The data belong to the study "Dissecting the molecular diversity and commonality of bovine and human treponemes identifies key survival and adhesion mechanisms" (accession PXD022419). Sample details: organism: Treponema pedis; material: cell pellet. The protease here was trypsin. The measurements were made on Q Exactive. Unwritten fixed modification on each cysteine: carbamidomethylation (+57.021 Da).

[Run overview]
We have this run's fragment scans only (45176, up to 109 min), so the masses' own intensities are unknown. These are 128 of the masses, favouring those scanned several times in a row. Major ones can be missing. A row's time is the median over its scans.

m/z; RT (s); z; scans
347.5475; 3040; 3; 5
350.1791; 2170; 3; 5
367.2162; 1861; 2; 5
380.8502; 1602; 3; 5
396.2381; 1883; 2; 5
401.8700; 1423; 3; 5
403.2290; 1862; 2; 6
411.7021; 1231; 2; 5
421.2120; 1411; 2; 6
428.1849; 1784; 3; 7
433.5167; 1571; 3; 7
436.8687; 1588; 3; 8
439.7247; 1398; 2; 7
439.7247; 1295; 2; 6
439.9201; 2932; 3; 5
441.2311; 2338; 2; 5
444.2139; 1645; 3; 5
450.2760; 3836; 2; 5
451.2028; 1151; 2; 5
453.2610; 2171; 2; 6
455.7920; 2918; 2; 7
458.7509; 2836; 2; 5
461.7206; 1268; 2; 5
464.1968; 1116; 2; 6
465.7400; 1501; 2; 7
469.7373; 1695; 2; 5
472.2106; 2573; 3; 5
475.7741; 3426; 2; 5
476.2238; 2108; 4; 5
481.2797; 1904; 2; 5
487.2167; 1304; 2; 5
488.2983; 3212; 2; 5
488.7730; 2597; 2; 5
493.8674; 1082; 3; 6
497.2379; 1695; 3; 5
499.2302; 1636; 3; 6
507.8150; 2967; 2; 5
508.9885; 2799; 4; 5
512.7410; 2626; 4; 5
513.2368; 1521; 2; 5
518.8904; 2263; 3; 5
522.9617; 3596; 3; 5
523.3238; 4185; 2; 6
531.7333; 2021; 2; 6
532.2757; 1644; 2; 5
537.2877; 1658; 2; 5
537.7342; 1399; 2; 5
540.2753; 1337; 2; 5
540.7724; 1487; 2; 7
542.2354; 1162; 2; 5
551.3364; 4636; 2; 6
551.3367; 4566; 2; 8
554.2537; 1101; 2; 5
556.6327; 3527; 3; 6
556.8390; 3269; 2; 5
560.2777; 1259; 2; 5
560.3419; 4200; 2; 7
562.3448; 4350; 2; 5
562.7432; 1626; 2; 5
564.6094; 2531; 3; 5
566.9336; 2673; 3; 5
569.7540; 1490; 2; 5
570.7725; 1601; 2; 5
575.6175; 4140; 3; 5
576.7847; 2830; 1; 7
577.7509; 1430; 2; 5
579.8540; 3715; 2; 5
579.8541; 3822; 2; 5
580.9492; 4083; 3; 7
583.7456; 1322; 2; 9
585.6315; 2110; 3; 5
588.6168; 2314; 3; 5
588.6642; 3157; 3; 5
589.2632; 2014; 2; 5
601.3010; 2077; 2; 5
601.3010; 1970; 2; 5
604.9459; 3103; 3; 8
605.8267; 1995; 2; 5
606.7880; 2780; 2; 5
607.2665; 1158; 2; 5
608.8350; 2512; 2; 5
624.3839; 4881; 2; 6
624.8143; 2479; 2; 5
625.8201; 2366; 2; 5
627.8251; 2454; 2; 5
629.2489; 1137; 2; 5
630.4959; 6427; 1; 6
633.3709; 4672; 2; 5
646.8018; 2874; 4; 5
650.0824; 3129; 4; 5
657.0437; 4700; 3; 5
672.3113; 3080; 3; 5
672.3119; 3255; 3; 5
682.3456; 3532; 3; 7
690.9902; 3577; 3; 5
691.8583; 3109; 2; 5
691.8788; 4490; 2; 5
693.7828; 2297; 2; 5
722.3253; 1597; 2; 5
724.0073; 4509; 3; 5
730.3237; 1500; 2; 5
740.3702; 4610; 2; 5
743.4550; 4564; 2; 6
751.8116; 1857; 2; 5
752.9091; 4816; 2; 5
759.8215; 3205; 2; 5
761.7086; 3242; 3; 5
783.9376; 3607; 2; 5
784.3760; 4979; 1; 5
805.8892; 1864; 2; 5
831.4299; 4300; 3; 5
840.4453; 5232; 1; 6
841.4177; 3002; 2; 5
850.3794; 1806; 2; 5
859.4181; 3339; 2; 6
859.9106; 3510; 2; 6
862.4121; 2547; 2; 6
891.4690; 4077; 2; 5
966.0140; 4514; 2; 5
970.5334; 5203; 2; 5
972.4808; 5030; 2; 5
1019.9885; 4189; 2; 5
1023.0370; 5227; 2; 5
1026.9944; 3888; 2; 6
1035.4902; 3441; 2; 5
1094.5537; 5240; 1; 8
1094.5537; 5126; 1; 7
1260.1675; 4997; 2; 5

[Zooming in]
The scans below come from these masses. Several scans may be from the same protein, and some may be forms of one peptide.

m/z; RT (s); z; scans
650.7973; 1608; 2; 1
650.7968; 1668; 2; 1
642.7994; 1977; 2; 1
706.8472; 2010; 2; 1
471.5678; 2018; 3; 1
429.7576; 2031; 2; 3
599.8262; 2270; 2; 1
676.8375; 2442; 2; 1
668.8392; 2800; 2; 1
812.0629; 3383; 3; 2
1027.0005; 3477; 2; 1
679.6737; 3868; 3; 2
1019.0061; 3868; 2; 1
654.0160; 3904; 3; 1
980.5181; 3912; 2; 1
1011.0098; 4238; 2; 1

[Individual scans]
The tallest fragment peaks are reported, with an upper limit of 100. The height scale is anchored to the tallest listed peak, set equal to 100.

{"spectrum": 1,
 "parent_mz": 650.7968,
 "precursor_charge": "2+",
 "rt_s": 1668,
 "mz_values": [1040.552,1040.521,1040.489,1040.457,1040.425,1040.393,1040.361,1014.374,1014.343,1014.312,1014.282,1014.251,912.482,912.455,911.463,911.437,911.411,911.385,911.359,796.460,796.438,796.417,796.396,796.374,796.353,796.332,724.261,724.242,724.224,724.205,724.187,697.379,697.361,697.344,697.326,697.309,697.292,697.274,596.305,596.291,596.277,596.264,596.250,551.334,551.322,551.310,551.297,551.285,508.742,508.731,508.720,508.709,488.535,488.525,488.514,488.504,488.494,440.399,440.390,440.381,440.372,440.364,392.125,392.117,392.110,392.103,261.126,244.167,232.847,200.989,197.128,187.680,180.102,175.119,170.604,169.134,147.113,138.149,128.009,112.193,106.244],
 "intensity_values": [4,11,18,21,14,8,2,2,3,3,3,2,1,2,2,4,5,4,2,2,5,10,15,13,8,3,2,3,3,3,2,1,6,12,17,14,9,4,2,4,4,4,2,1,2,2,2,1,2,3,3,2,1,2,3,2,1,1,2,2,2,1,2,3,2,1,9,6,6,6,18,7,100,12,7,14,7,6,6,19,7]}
Identified fragments:
- 175.119: y1
- 596.277: y5
- 697.326: y6
- 796.396: y7
- 911.411: y8
- 1040.457: y9
- 261.126: b2
- 197.128: b2-CH4SO
Suggested sequence: IM(+15.99)EDVTSGNYR
Reliability: 99%
Source protein: Adenylate/guanylate cyclase catalytic (TPE_0017, S5ZR62, Treponema pedis)

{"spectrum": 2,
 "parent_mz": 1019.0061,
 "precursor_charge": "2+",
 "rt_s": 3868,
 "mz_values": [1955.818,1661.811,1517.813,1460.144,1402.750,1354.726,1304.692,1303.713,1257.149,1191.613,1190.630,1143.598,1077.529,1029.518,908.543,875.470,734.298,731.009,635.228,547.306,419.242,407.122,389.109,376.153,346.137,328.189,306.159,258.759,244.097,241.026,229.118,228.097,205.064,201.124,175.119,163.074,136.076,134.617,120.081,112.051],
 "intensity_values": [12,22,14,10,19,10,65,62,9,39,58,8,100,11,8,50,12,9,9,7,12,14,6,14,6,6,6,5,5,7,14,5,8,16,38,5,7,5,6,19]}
Identified fragments:
- 175.119: y1
- 306.159: y2
- 419.242: y3
- 547.306: y4
- 875.470: y7
- 1077.529: y9
- 1190.630: y10
- 1303.713: y11
- 1402.750: y12
- 1517.813: y13
- 229.118: b2
- 376.153: b3
- 635.228: b6
- 734.298: b7
- 201.124: a2
- 205.064: internal M(+15.99)G
- 328.189: internal DVL
- 407.122: internal M(+15.99)GSD
Suggested sequence: DLM(+15.99)GSDVLISDQSLQIMR
Reliability: 99%
Source protein: Adenylate/guanylate cyclase catalytic (TPE_0017, S5ZR62, Treponema pedis)

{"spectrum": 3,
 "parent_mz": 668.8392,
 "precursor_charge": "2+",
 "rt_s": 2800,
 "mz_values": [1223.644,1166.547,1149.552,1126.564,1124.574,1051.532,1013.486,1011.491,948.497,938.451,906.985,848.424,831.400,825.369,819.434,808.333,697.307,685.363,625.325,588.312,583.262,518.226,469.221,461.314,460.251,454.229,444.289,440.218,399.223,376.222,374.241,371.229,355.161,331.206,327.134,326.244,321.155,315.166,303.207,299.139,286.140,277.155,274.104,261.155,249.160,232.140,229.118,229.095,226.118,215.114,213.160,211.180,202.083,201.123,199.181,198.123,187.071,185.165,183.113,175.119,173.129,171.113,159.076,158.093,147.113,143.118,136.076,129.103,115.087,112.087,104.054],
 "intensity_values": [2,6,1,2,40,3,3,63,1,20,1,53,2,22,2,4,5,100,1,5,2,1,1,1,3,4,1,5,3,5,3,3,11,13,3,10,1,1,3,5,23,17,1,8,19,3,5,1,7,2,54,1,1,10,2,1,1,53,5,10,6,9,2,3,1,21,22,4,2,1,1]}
Identified fragments:
- 175.119: y1
- 469.221: y3
- 583.262: y4
- 697.307: y5
- 825.369: y6
- 938.451: y7
- 1051.532: y8
- 1166.547: y9
- 171.113: b2
- 286.140: b3
- 399.223: b4
- 158.093: y1-NH3
- 321.155: y2-NH3
- 808.333: y6-NH3
- 143.118: a2
- 371.229: a4
- 104.054: imm(M)
- 112.087: imm(R-NH3)
- 136.076: imm(Y)
Suggested sequence: GIDLIQNNMYR
Reliability: 99%
Source protein: Adenylate/guanylate cyclase catalytic (TPE_0017, S5ZR62, Treponema pedis)
Likely interfering peptide: LVIYYPQEVGR (2+, m/z 668.87): b2 213.160, y2 232.140, b3 326.244, y3 331.206, y4 460.251, y5 588.312, y6 685.363, y7 848.424, y8 1011.491, y9 1124.574, y10 1223.644

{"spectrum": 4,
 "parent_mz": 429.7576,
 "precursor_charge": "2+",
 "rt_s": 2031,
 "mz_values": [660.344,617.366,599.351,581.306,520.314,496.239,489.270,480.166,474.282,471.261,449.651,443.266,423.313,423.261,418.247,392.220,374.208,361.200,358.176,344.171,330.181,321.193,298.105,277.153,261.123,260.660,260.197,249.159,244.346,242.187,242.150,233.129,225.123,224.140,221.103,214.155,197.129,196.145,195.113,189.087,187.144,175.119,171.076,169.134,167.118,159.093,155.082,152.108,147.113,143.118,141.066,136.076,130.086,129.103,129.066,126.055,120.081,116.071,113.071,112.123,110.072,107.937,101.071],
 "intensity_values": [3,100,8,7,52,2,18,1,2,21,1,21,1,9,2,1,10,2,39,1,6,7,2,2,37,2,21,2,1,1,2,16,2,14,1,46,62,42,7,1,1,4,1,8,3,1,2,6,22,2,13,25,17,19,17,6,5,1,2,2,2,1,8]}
Identified fragments:
- 147.113: y1
- 260.197: y2
- 423.261: y3
- 520.314: y4
- 260.660: y4^2+
- 617.366: y5
- 242.150: b2
- 129.103: y1-H2O
- 130.086: y1-NH3
- 242.187: y2-H2O
- 224.140: b2-H2O
- 225.123: b2-NH3
- 321.193: b3-H2O
- 418.247: b4-H2O
- 581.306: b5-H2O
- 101.071: a1
- 214.155: a2
- 167.118: internal PP-CO
- 195.113: internal PP
- 233.129: internal PY-CO
- 249.159: internal YI-CO
- 261.123: internal PY
- 277.153: internal YI
- 358.176: internal PPY
- 374.208: internal PYI
- 471.261: internal LPPY
- 136.076: imm(Y)
Suggested sequence: QLPPYIK
Reliability: 95%
Source protein: Adenylate/guanylate cyclase catalytic (TPE_0017, S5ZR62, Treponema pedis)

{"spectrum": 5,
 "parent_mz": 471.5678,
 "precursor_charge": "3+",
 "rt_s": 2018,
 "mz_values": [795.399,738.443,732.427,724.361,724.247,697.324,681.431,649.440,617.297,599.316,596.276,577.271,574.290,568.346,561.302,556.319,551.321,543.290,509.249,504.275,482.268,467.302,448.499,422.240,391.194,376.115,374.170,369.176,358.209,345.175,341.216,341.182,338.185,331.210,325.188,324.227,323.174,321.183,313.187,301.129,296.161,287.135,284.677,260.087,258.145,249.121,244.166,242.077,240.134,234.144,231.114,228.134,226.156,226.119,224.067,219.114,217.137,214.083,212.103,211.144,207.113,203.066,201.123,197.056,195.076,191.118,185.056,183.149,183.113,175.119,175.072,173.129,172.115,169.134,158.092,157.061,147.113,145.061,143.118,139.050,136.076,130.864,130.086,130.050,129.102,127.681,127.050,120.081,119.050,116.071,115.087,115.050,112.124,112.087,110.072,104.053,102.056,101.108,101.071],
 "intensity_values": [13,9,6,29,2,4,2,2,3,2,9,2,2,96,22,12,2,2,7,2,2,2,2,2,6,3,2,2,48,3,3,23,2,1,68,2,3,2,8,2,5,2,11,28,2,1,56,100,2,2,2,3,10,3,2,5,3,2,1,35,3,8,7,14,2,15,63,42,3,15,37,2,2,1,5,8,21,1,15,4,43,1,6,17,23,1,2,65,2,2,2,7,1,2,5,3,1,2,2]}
Relative to scan 1, the neutral mass is about 112.10 Da heavier. Shared peaks include that scan's y1, y5 and y6.
Identified fragments:
- 175.119: y1
- 338.185: y2
- 509.249: y4
- 596.276: y5
- 697.324: y6
- 617.297: b5
- 158.092: y1-NH3
- 101.108: a1
- 102.056: imm(E)
- 104.053: imm(M)
- 112.087: imm(R-NH3)
- 136.076: imm(Y)
Suggested sequence: KIMEDVTSGNYR
Reliability: 90%
Source protein: Adenylate/guanylate cyclase catalytic (TPE_0017, S5ZR62, Treponema pedis)
Likely interfering peptide: DSGLPINPK (2+, m/z 470.76): y1 147.113, b2 203.066, y2 244.166, b3 260.087, y3 358.209, y5 568.346, y6 681.431

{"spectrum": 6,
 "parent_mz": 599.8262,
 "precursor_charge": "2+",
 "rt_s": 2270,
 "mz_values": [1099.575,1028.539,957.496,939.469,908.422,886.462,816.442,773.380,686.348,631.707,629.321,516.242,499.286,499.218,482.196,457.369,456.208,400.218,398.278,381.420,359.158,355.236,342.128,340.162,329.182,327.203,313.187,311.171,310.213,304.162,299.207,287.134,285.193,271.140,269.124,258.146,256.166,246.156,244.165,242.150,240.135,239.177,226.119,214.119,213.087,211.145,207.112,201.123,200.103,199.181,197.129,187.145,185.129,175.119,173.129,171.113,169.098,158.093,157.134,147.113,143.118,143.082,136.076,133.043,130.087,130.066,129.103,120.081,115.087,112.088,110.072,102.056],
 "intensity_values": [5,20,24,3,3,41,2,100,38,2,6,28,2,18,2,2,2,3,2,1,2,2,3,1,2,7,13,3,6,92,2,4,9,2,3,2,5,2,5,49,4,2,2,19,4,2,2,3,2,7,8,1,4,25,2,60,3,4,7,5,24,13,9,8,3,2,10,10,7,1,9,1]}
Identified fragments:
- 175.119: y1
- 304.162: y2
- 516.242: y4
- 629.321: y5
- 686.348: y6
- 773.380: y7
- 886.462: y8
- 957.496: y9
- 1028.539: y10
- 1099.575: y11
- 171.113: b2
- 242.150: b3
- 313.187: b4
- 158.093: y1-NH3
- 287.134: y2-NH3
- 499.218: y4-NH3
- 143.118: a2
- 285.193: a4
- 115.087: internal AA-CO
- 143.082: internal AA
- 157.134: internal AL-CO
- 173.129: internal LS-CO
- 185.129: internal AL
- 201.123: internal LS
- 211.145: internal LP
- 213.087: internal PD
- 214.119: internal AAA
- 240.135: internal LSG-H2O
- 256.166: internal AAL
- 258.146: internal LSG
- 327.203: internal AAAL
- 329.182: internal ALSG
- 342.128: internal PDE
- 102.056: imm(E)
- 112.088: imm(R-NH3)
Suggested sequence: VAAALSGLPDER
Reliability: 99%
Source protein: Adenylate/guanylate cyclase catalytic (TPE_0017, S5ZR62, Treponema pedis)

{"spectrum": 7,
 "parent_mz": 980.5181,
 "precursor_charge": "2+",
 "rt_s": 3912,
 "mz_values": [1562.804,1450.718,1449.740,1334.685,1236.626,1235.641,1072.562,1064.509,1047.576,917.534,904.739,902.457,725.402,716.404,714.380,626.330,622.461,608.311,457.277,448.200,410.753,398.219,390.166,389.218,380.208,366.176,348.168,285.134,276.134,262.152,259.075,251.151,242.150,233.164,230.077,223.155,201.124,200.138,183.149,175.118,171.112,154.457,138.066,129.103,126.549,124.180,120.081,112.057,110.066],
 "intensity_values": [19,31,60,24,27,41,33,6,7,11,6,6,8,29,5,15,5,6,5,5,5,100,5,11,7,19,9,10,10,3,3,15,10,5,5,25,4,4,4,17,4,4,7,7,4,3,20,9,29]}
Identified fragments:
- 175.118: y1
- 262.152: y2
- 716.404: y6
- 902.457: y8
- 1072.562: y10
- 1235.641: y11
- 1334.685: y12
- 1449.740: y13
- 1562.804: y14
- 398.219: b3
- 626.330: b5
- 725.402: b6
- 380.208: b3-H2O
- 608.311: b5-H2O
- 233.164: a2
- 171.112: internal GL
- 201.124: internal LS
- 223.155: internal HI-CO
- 230.077: internal DN
- 242.150: internal GLA
- 251.151: internal HI
- 285.134: internal FH
- 366.176: internal HID
- 120.081: imm(F)
Suggested sequence: LFHIDVYGLADNLNLSR
Reliability: 99%
Source protein: Adenylate/guanylate cyclase catalytic (TPE_0017, S5ZR62, Treponema pedis)

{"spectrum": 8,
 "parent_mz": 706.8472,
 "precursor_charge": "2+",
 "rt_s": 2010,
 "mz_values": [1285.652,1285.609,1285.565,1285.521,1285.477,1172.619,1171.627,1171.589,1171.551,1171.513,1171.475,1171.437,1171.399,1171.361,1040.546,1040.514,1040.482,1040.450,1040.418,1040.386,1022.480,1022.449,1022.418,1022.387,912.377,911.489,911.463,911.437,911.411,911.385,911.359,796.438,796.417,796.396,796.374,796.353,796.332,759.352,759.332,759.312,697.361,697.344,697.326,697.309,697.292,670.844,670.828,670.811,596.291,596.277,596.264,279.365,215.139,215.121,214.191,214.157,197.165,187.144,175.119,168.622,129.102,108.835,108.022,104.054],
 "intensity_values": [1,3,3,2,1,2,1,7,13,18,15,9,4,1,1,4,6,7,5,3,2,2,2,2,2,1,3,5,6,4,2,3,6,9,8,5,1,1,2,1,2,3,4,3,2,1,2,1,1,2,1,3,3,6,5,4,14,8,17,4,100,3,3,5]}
Same neutral mass as scan 5, in a different charge state and at about the same time. Recurring here: that scan's y1, y5 and y6.
Identified fragments:
- 175.119: y1
- 596.277: y5
- 697.326: y6
- 796.396: y7
- 911.411: y8
- 1040.450: y9
- 1171.513: y10
- 1022.449: y9-H2O
- 214.191: a2
- 104.054: imm(M)
Suggested sequence: KIMEDVTSGNYR
Reliability: 99%
Source protein: Adenylate/guanylate cyclase catalytic (TPE_0017, S5ZR62, Treponema pedis)

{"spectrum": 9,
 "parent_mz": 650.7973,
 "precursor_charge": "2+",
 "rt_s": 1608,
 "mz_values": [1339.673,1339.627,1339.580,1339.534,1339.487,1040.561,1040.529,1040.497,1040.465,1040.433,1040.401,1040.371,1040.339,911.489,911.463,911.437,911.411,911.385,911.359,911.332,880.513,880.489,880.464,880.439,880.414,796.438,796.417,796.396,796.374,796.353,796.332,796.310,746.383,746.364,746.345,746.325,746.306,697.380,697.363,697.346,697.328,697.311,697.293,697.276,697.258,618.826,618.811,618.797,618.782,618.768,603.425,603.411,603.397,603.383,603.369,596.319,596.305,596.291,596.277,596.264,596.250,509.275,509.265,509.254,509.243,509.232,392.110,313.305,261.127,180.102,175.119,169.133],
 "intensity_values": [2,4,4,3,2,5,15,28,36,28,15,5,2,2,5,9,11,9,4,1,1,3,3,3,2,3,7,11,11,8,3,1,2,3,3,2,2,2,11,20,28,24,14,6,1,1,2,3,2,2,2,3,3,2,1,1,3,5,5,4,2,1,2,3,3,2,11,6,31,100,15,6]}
The same precursor as scan 1. Recurring here: that scan's b2, y1, y5, y6, y7 and y9.
Identified fragments:
- 175.119: y1
- 509.243: y4
- 596.277: y5
- 697.328: y6
- 796.396: y7
- 1040.465: y9
- 261.127: b2
- 618.797: precursor-CH4SO^2+
- 392.110: internal M(+15.99)ED
Suggested sequence: IM(+15.99)EDVTSGNYR
Reliability: 99%
Source protein: Adenylate/guanylate cyclase catalytic (TPE_0017, S5ZR62, Treponema pedis)

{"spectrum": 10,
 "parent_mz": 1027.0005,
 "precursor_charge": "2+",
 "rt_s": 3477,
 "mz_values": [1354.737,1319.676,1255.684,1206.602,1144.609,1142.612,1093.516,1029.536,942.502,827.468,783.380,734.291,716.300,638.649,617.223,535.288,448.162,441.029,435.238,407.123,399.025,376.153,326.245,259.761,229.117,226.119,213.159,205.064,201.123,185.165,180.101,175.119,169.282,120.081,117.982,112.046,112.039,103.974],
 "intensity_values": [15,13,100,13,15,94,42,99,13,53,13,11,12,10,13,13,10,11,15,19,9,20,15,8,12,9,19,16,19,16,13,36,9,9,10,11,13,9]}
Against scan 2, the neutral mass is about 15.99 Da heavier. Shared peaks include that scan's b2, b3, b7 and y1. Shifted by that mass: that scan's y3 to 435.238, y9 to 1093.516, y10 to 1206.602, y11 to 1319.676.
Identified fragments:
- 175.119: y1
- 435.238: y3
- 1093.516: y9
- 1206.602: y10
- 1319.676: y11
- 229.117: b2
- 376.153: b3
- 734.291: b7
- 827.468: y7-CH4SO
- 1142.612: y10-CH4SO
- 1255.684: y11-CH4SO
- 617.223: b6-H2O
- 716.300: b7-H2O
- 783.380: b8-CH4SO
- 201.123: a2
- 407.123: internal M(+15.99)GSD
Suggested sequence: DLM(+15.99)GSDVLISDQSLQIM(+15.99)R
Reliability: 90%
Source protein: Adenylate/guanylate cyclase catalytic (TPE_0017, S5ZR62, Treponema pedis)

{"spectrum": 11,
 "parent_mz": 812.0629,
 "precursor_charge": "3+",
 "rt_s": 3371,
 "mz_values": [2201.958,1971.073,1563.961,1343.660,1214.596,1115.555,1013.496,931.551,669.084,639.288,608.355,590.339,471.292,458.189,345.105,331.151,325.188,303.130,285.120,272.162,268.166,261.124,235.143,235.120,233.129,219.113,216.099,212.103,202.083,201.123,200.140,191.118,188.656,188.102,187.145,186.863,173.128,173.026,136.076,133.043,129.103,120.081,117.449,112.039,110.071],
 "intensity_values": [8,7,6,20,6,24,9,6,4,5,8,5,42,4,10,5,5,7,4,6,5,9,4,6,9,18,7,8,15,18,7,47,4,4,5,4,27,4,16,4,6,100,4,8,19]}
Identified fragments:
- 471.292: y4
- 608.355: y5
- 1115.555: y9
- 1343.660: y11
- 219.113: b2
- 129.103: y1-H2O
- 191.118: a2
- 173.128: internal SI-CO
- 188.102: internal NT-CO
- 201.123: internal SI
- 202.083: internal SN
- 212.103: internal PN
- 216.099: internal NT
- 235.120: internal HP
- 285.120: internal SNT-H2O
- 303.130: internal SNT
- 325.188: internal PNI
- 345.105: internal DDN
- 458.189: internal LDDN
- 110.071: imm(H)
- 120.081: imm(F)
- 133.043: imm(C(cam))
Suggested sequence: AFSNTLDDNIEVCFSIHPNIK
Reliability: 90%
Source protein: Adenylate/guanylate cyclase catalytic (TPE_0017, S5ZR62, Treponema pedis)

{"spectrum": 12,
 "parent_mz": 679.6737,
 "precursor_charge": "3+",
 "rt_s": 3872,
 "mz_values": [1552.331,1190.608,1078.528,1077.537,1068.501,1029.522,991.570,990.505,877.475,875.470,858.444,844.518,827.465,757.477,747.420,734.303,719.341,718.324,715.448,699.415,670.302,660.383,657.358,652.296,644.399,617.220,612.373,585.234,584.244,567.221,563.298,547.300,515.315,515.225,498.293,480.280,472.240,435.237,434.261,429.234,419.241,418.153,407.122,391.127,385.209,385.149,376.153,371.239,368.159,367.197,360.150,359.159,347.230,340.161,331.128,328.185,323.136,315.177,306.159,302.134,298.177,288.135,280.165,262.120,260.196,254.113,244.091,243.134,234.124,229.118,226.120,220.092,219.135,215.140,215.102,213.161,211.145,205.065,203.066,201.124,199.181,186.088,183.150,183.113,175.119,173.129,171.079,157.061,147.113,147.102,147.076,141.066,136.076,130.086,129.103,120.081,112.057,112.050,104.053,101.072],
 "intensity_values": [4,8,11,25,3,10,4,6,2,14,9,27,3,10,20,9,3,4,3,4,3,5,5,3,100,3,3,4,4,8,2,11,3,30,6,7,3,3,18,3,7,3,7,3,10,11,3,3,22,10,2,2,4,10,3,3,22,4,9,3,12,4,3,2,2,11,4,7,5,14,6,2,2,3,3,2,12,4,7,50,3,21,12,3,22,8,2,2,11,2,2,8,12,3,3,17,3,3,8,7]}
Same neutral mass as scan 2, in a different charge state and at about the same time. Shared peaks include scan 2's b7, y1, y2, y3, y4, y7, y9 and y10.
Identified fragments:
- 175.119: y1
- 306.159: y2
- 419.241: y3
- 547.300: y4
- 660.383: y5
- 747.420: y6
- 875.470: y7
- 990.505: y8
- 1077.537: y9
- 1190.608: y10
- 229.118: b2
- 376.153: b3
- 734.303: b7
- 858.444: y7-NH3
- 429.234: y7-H2O^2+
- 617.220: b6-H2O
- 670.302: b7-CH4SO
- 201.124: a2
- 302.134: internal SDV
- 328.185: internal DVL
- 407.122: internal M(+15.99)GSD
- 418.153: internal SDQS
- 101.072: imm(Q)
- 104.053: imm(M)
Suggested sequence: DLM(+15.99)GSDVLISDQSLQIMR
Reliability: 99%
Source protein: Adenylate/guanylate cyclase catalytic (TPE_0017, S5ZR62, Treponema pedis)

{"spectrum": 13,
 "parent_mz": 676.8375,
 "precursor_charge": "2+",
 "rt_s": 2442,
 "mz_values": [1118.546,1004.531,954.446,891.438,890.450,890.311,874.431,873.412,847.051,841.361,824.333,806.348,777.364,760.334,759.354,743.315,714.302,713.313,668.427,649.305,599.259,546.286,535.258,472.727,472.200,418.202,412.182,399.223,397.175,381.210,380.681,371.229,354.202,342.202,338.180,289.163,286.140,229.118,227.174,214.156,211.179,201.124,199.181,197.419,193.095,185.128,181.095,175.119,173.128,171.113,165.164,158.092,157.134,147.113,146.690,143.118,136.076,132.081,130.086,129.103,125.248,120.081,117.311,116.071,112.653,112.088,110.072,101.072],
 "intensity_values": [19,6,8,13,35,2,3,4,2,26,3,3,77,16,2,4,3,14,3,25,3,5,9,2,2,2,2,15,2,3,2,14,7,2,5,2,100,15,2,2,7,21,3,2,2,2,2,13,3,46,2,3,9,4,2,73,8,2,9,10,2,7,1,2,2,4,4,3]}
Relative to scan 3, this peptide measures about 16.00 Da heavier. Shared peaks include that scan's b2, b3, b4 and y1. Shifted by that mass: scan 3's y4 to 599.259, y6 to 841.361, y7 to 954.446.
Identified fragments:
- 175.119: y1
- 338.180: y2
- 599.259: y4
- 841.361: y6
- 954.446: y7
- 171.113: b2
- 286.140: b3
- 399.223: b4
- 158.092: y1-NH3
- 535.258: y4-CH4SO
- 649.305: y5-CH4SO
- 777.364: y6-CH4SO
- 824.333: y6-NH3
- 890.450: y7-CH4SO
- 381.210: b4-H2O
- 143.118: a2
- 371.229: a4
- 199.181: internal LI-CO
- 201.124: internal ID-CO
- 227.174: internal LI
- 229.118: internal ID
- 342.202: internal IDL
- 101.072: imm(Q)
- 112.088: imm(R-NH3)
- 136.076: imm(Y)
Suggested sequence: GIDLIQNNM(+15.99)YR
Reliability: 99%
Source protein: Adenylate/guanylate cyclase catalytic (TPE_0017, S5ZR62, Treponema pedis)

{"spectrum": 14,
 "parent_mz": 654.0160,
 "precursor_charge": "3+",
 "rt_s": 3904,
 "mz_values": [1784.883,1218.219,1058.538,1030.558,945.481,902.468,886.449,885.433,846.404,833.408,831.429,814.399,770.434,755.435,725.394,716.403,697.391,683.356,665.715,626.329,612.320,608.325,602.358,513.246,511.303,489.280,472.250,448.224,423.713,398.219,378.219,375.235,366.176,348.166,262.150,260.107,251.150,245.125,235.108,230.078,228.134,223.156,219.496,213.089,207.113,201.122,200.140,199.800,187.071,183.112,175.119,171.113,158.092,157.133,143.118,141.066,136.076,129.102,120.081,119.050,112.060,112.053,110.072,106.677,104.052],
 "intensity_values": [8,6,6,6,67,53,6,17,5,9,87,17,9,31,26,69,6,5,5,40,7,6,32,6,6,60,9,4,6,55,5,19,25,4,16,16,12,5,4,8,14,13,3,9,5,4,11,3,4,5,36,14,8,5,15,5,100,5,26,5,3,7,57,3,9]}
Same neutral mass as scan 7, at another charge and at about the same time. Recurring here: scan 7's b3, b5, b6, y1, y2, y6 and y8.
Identified fragments:
- 175.119: y1
- 262.150: y2
- 375.235: y3
- 489.280: y4
- 602.358: y5
- 716.403: y6
- 831.429: y7
- 902.468: y8
- 398.219: b3
- 511.303: b4
- 626.329: b5
- 725.394: b6
- 945.481: b8
- 158.092: y1-NH3
- 245.125: y2-NH3
- 472.250: y4-NH3
- 814.399: y7-NH3
- 885.433: y8-NH3
- 143.118: internal GL-CO
- 171.113: internal GL
- 183.112: internal LS-H2O
- 187.071: internal AD
- 200.140: internal NL-CO
- 201.122: internal LS
- 223.156: internal HI-CO
- 228.134: internal NL
- 230.078: internal DN
- 251.150: internal HI
- 366.176: internal HID
- 513.246: internal FHID
- 110.072: imm(H)
- 120.081: imm(F)
- 136.076: imm(Y)
Suggested sequence: LFHIDVYGLADNLNLSR
Reliability: 99%
Source protein: Adenylate/guanylate cyclase catalytic (TPE_0017, S5ZR62, Treponema pedis)

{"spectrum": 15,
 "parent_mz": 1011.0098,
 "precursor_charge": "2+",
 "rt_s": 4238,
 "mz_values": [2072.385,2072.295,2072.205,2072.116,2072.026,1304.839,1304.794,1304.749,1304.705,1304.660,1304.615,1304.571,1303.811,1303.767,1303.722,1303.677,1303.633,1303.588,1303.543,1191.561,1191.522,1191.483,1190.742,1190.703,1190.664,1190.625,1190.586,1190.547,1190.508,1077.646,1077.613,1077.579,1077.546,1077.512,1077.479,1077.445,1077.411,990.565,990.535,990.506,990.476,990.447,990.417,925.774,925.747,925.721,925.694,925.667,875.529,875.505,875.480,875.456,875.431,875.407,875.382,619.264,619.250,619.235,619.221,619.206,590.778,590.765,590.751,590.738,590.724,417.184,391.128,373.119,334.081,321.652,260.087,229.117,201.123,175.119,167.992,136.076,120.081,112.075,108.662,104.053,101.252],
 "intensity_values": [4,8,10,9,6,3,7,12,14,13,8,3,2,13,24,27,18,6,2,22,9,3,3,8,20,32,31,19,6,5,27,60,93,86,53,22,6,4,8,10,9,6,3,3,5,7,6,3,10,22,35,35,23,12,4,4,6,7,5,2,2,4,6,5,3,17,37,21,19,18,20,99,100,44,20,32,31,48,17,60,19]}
Compared with scan 2, the neutral mass is about 15.99 Da lighter. Shared peaks include that scan's b2, y1, y7, y9, y10 and y11. Moved by the same mass: that scan's b6 to 619.235.
Identified fragments:
- 175.119: y1
- 875.480: y7
- 990.506: y8
- 1077.546: y9
- 1190.625: y10
- 1303.722: y11
- 229.117: b2
- 417.184: b4
- 619.235: b6
- 201.123: a2
- 260.087: internal GSD
- 391.128: internal MGSD
- 104.053: imm(M)
Suggested sequence: DLMGSDVLISDQSLQIMR
Reliability: 99%
Source protein: Adenylate/guanylate cyclase catalytic (TPE_0017, S5ZR62, Treponema pedis)

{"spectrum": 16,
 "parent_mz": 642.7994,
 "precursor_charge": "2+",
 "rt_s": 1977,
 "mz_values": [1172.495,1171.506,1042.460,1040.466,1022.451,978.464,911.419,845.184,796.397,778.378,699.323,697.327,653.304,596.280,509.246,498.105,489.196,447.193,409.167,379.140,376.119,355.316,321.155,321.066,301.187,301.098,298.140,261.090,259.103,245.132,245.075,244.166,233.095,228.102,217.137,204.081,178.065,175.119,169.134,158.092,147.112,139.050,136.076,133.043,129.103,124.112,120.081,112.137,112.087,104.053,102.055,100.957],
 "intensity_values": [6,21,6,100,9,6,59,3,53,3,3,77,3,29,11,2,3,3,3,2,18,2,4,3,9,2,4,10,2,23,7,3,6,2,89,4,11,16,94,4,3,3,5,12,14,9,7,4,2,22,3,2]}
Against scan 1, the neutral mass is about 15.99 Da lighter. Recurring here: scan 1's y1, y5, y6, y7, y8 and y9. Shifted by that mass: that scan's b2 to 245.132.
Identified fragments:
- 175.119: y1
- 509.246: y4
- 596.280: y5
- 697.327: y6
- 796.397: y7
- 911.419: y8
- 1040.466: y9
- 1171.506: y10
- 245.132: b2
- 158.092: y1-NH3
- 321.155: y2-NH3
- 778.378: y7-H2O
- 1022.451: y9-H2O
- 217.137: a2
- 233.095: internal ME-CO
- 245.075: internal ED
- 259.103: internal SGN
- 261.090: internal ME
- 376.119: internal MED
- 102.055: imm(E)
- 104.053: imm(M)
- 112.087: imm(R-NH3)
- 136.076: imm(Y)
Suggested sequence: IMEDVTSGNYR
Reliability: 99%
Source protein: Adenylate/guanylate cyclase catalytic (TPE_0017, S5ZR62, Treponema pedis)

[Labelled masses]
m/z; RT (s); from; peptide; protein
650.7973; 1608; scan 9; IM(+15.99)EDVTSGNYR; Adenylate/guanylate cyclase catalytic (S5ZR62)
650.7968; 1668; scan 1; IM(+15.99)EDVTSGNYR; Adenylate/guanylate cyclase catalytic (S5ZR62)
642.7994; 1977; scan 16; IMEDVTSGNYR; Adenylate/guanylate cyclase catalytic (S5ZR62)
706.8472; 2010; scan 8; KIMEDVTSGNYR; Adenylate/guanylate cyclase catalytic (S5ZR62)
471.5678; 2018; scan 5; KIMEDVTSGNYR; Adenylate/guanylate cyclase catalytic (S5ZR62)
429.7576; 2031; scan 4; QLPPYIK; Adenylate/guanylate cyclase catalytic (S5ZR62)
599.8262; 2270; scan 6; VAAALSGLPDER; Adenylate/guanylate cyclase catalytic (S5ZR62)
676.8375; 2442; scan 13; GIDLIQNNM(+15.99)YR; Adenylate/guanylate cyclase catalytic (S5ZR62)
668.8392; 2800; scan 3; GIDLIQNNMYR; Adenylate/guanylate cyclase catalytic (S5ZR62)
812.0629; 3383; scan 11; AFSNTLDDNIEVCFSIHPNIK; Adenylate/guanylate cyclase catalytic (S5ZR62)
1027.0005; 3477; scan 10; DLM(+15.99)GSDVLISDQSLQIM(+15.99)R; Adenylate/guanylate cyclase catalytic (S5ZR62)
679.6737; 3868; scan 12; DLM(+15.99)GSDVLISDQSLQIMR; Adenylate/guanylate cyclase catalytic (S5ZR62)
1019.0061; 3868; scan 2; DLM(+15.99)GSDVLISDQSLQIMR; Adenylate/guanylate cyclase catalytic (S5ZR62)
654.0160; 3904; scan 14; LFHIDVYGLADNLNLSR; Adenylate/guanylate cyclase catalytic (S5ZR62)
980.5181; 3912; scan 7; LFHIDVYGLADNLNLSR; Adenylate/guanylate cyclase catalytic (S5ZR62)
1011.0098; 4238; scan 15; DLMGSDVLISDQSLQIMR; Adenylate/guanylate cyclase catalytic (S5ZR62)

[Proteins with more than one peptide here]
- Scans 1, 2, 3, 4, 5, 6, 7, 8, 9, 10, 11, 12, 13, 14, 15 and 16: 8 peptides of Adenylate/guanylate cyclase catalytic (TPE_0017, S5ZR62, Treponema pedis). These scans cover residues 17-45, 97-124, 130-141 and 151-179 of its 353 residues.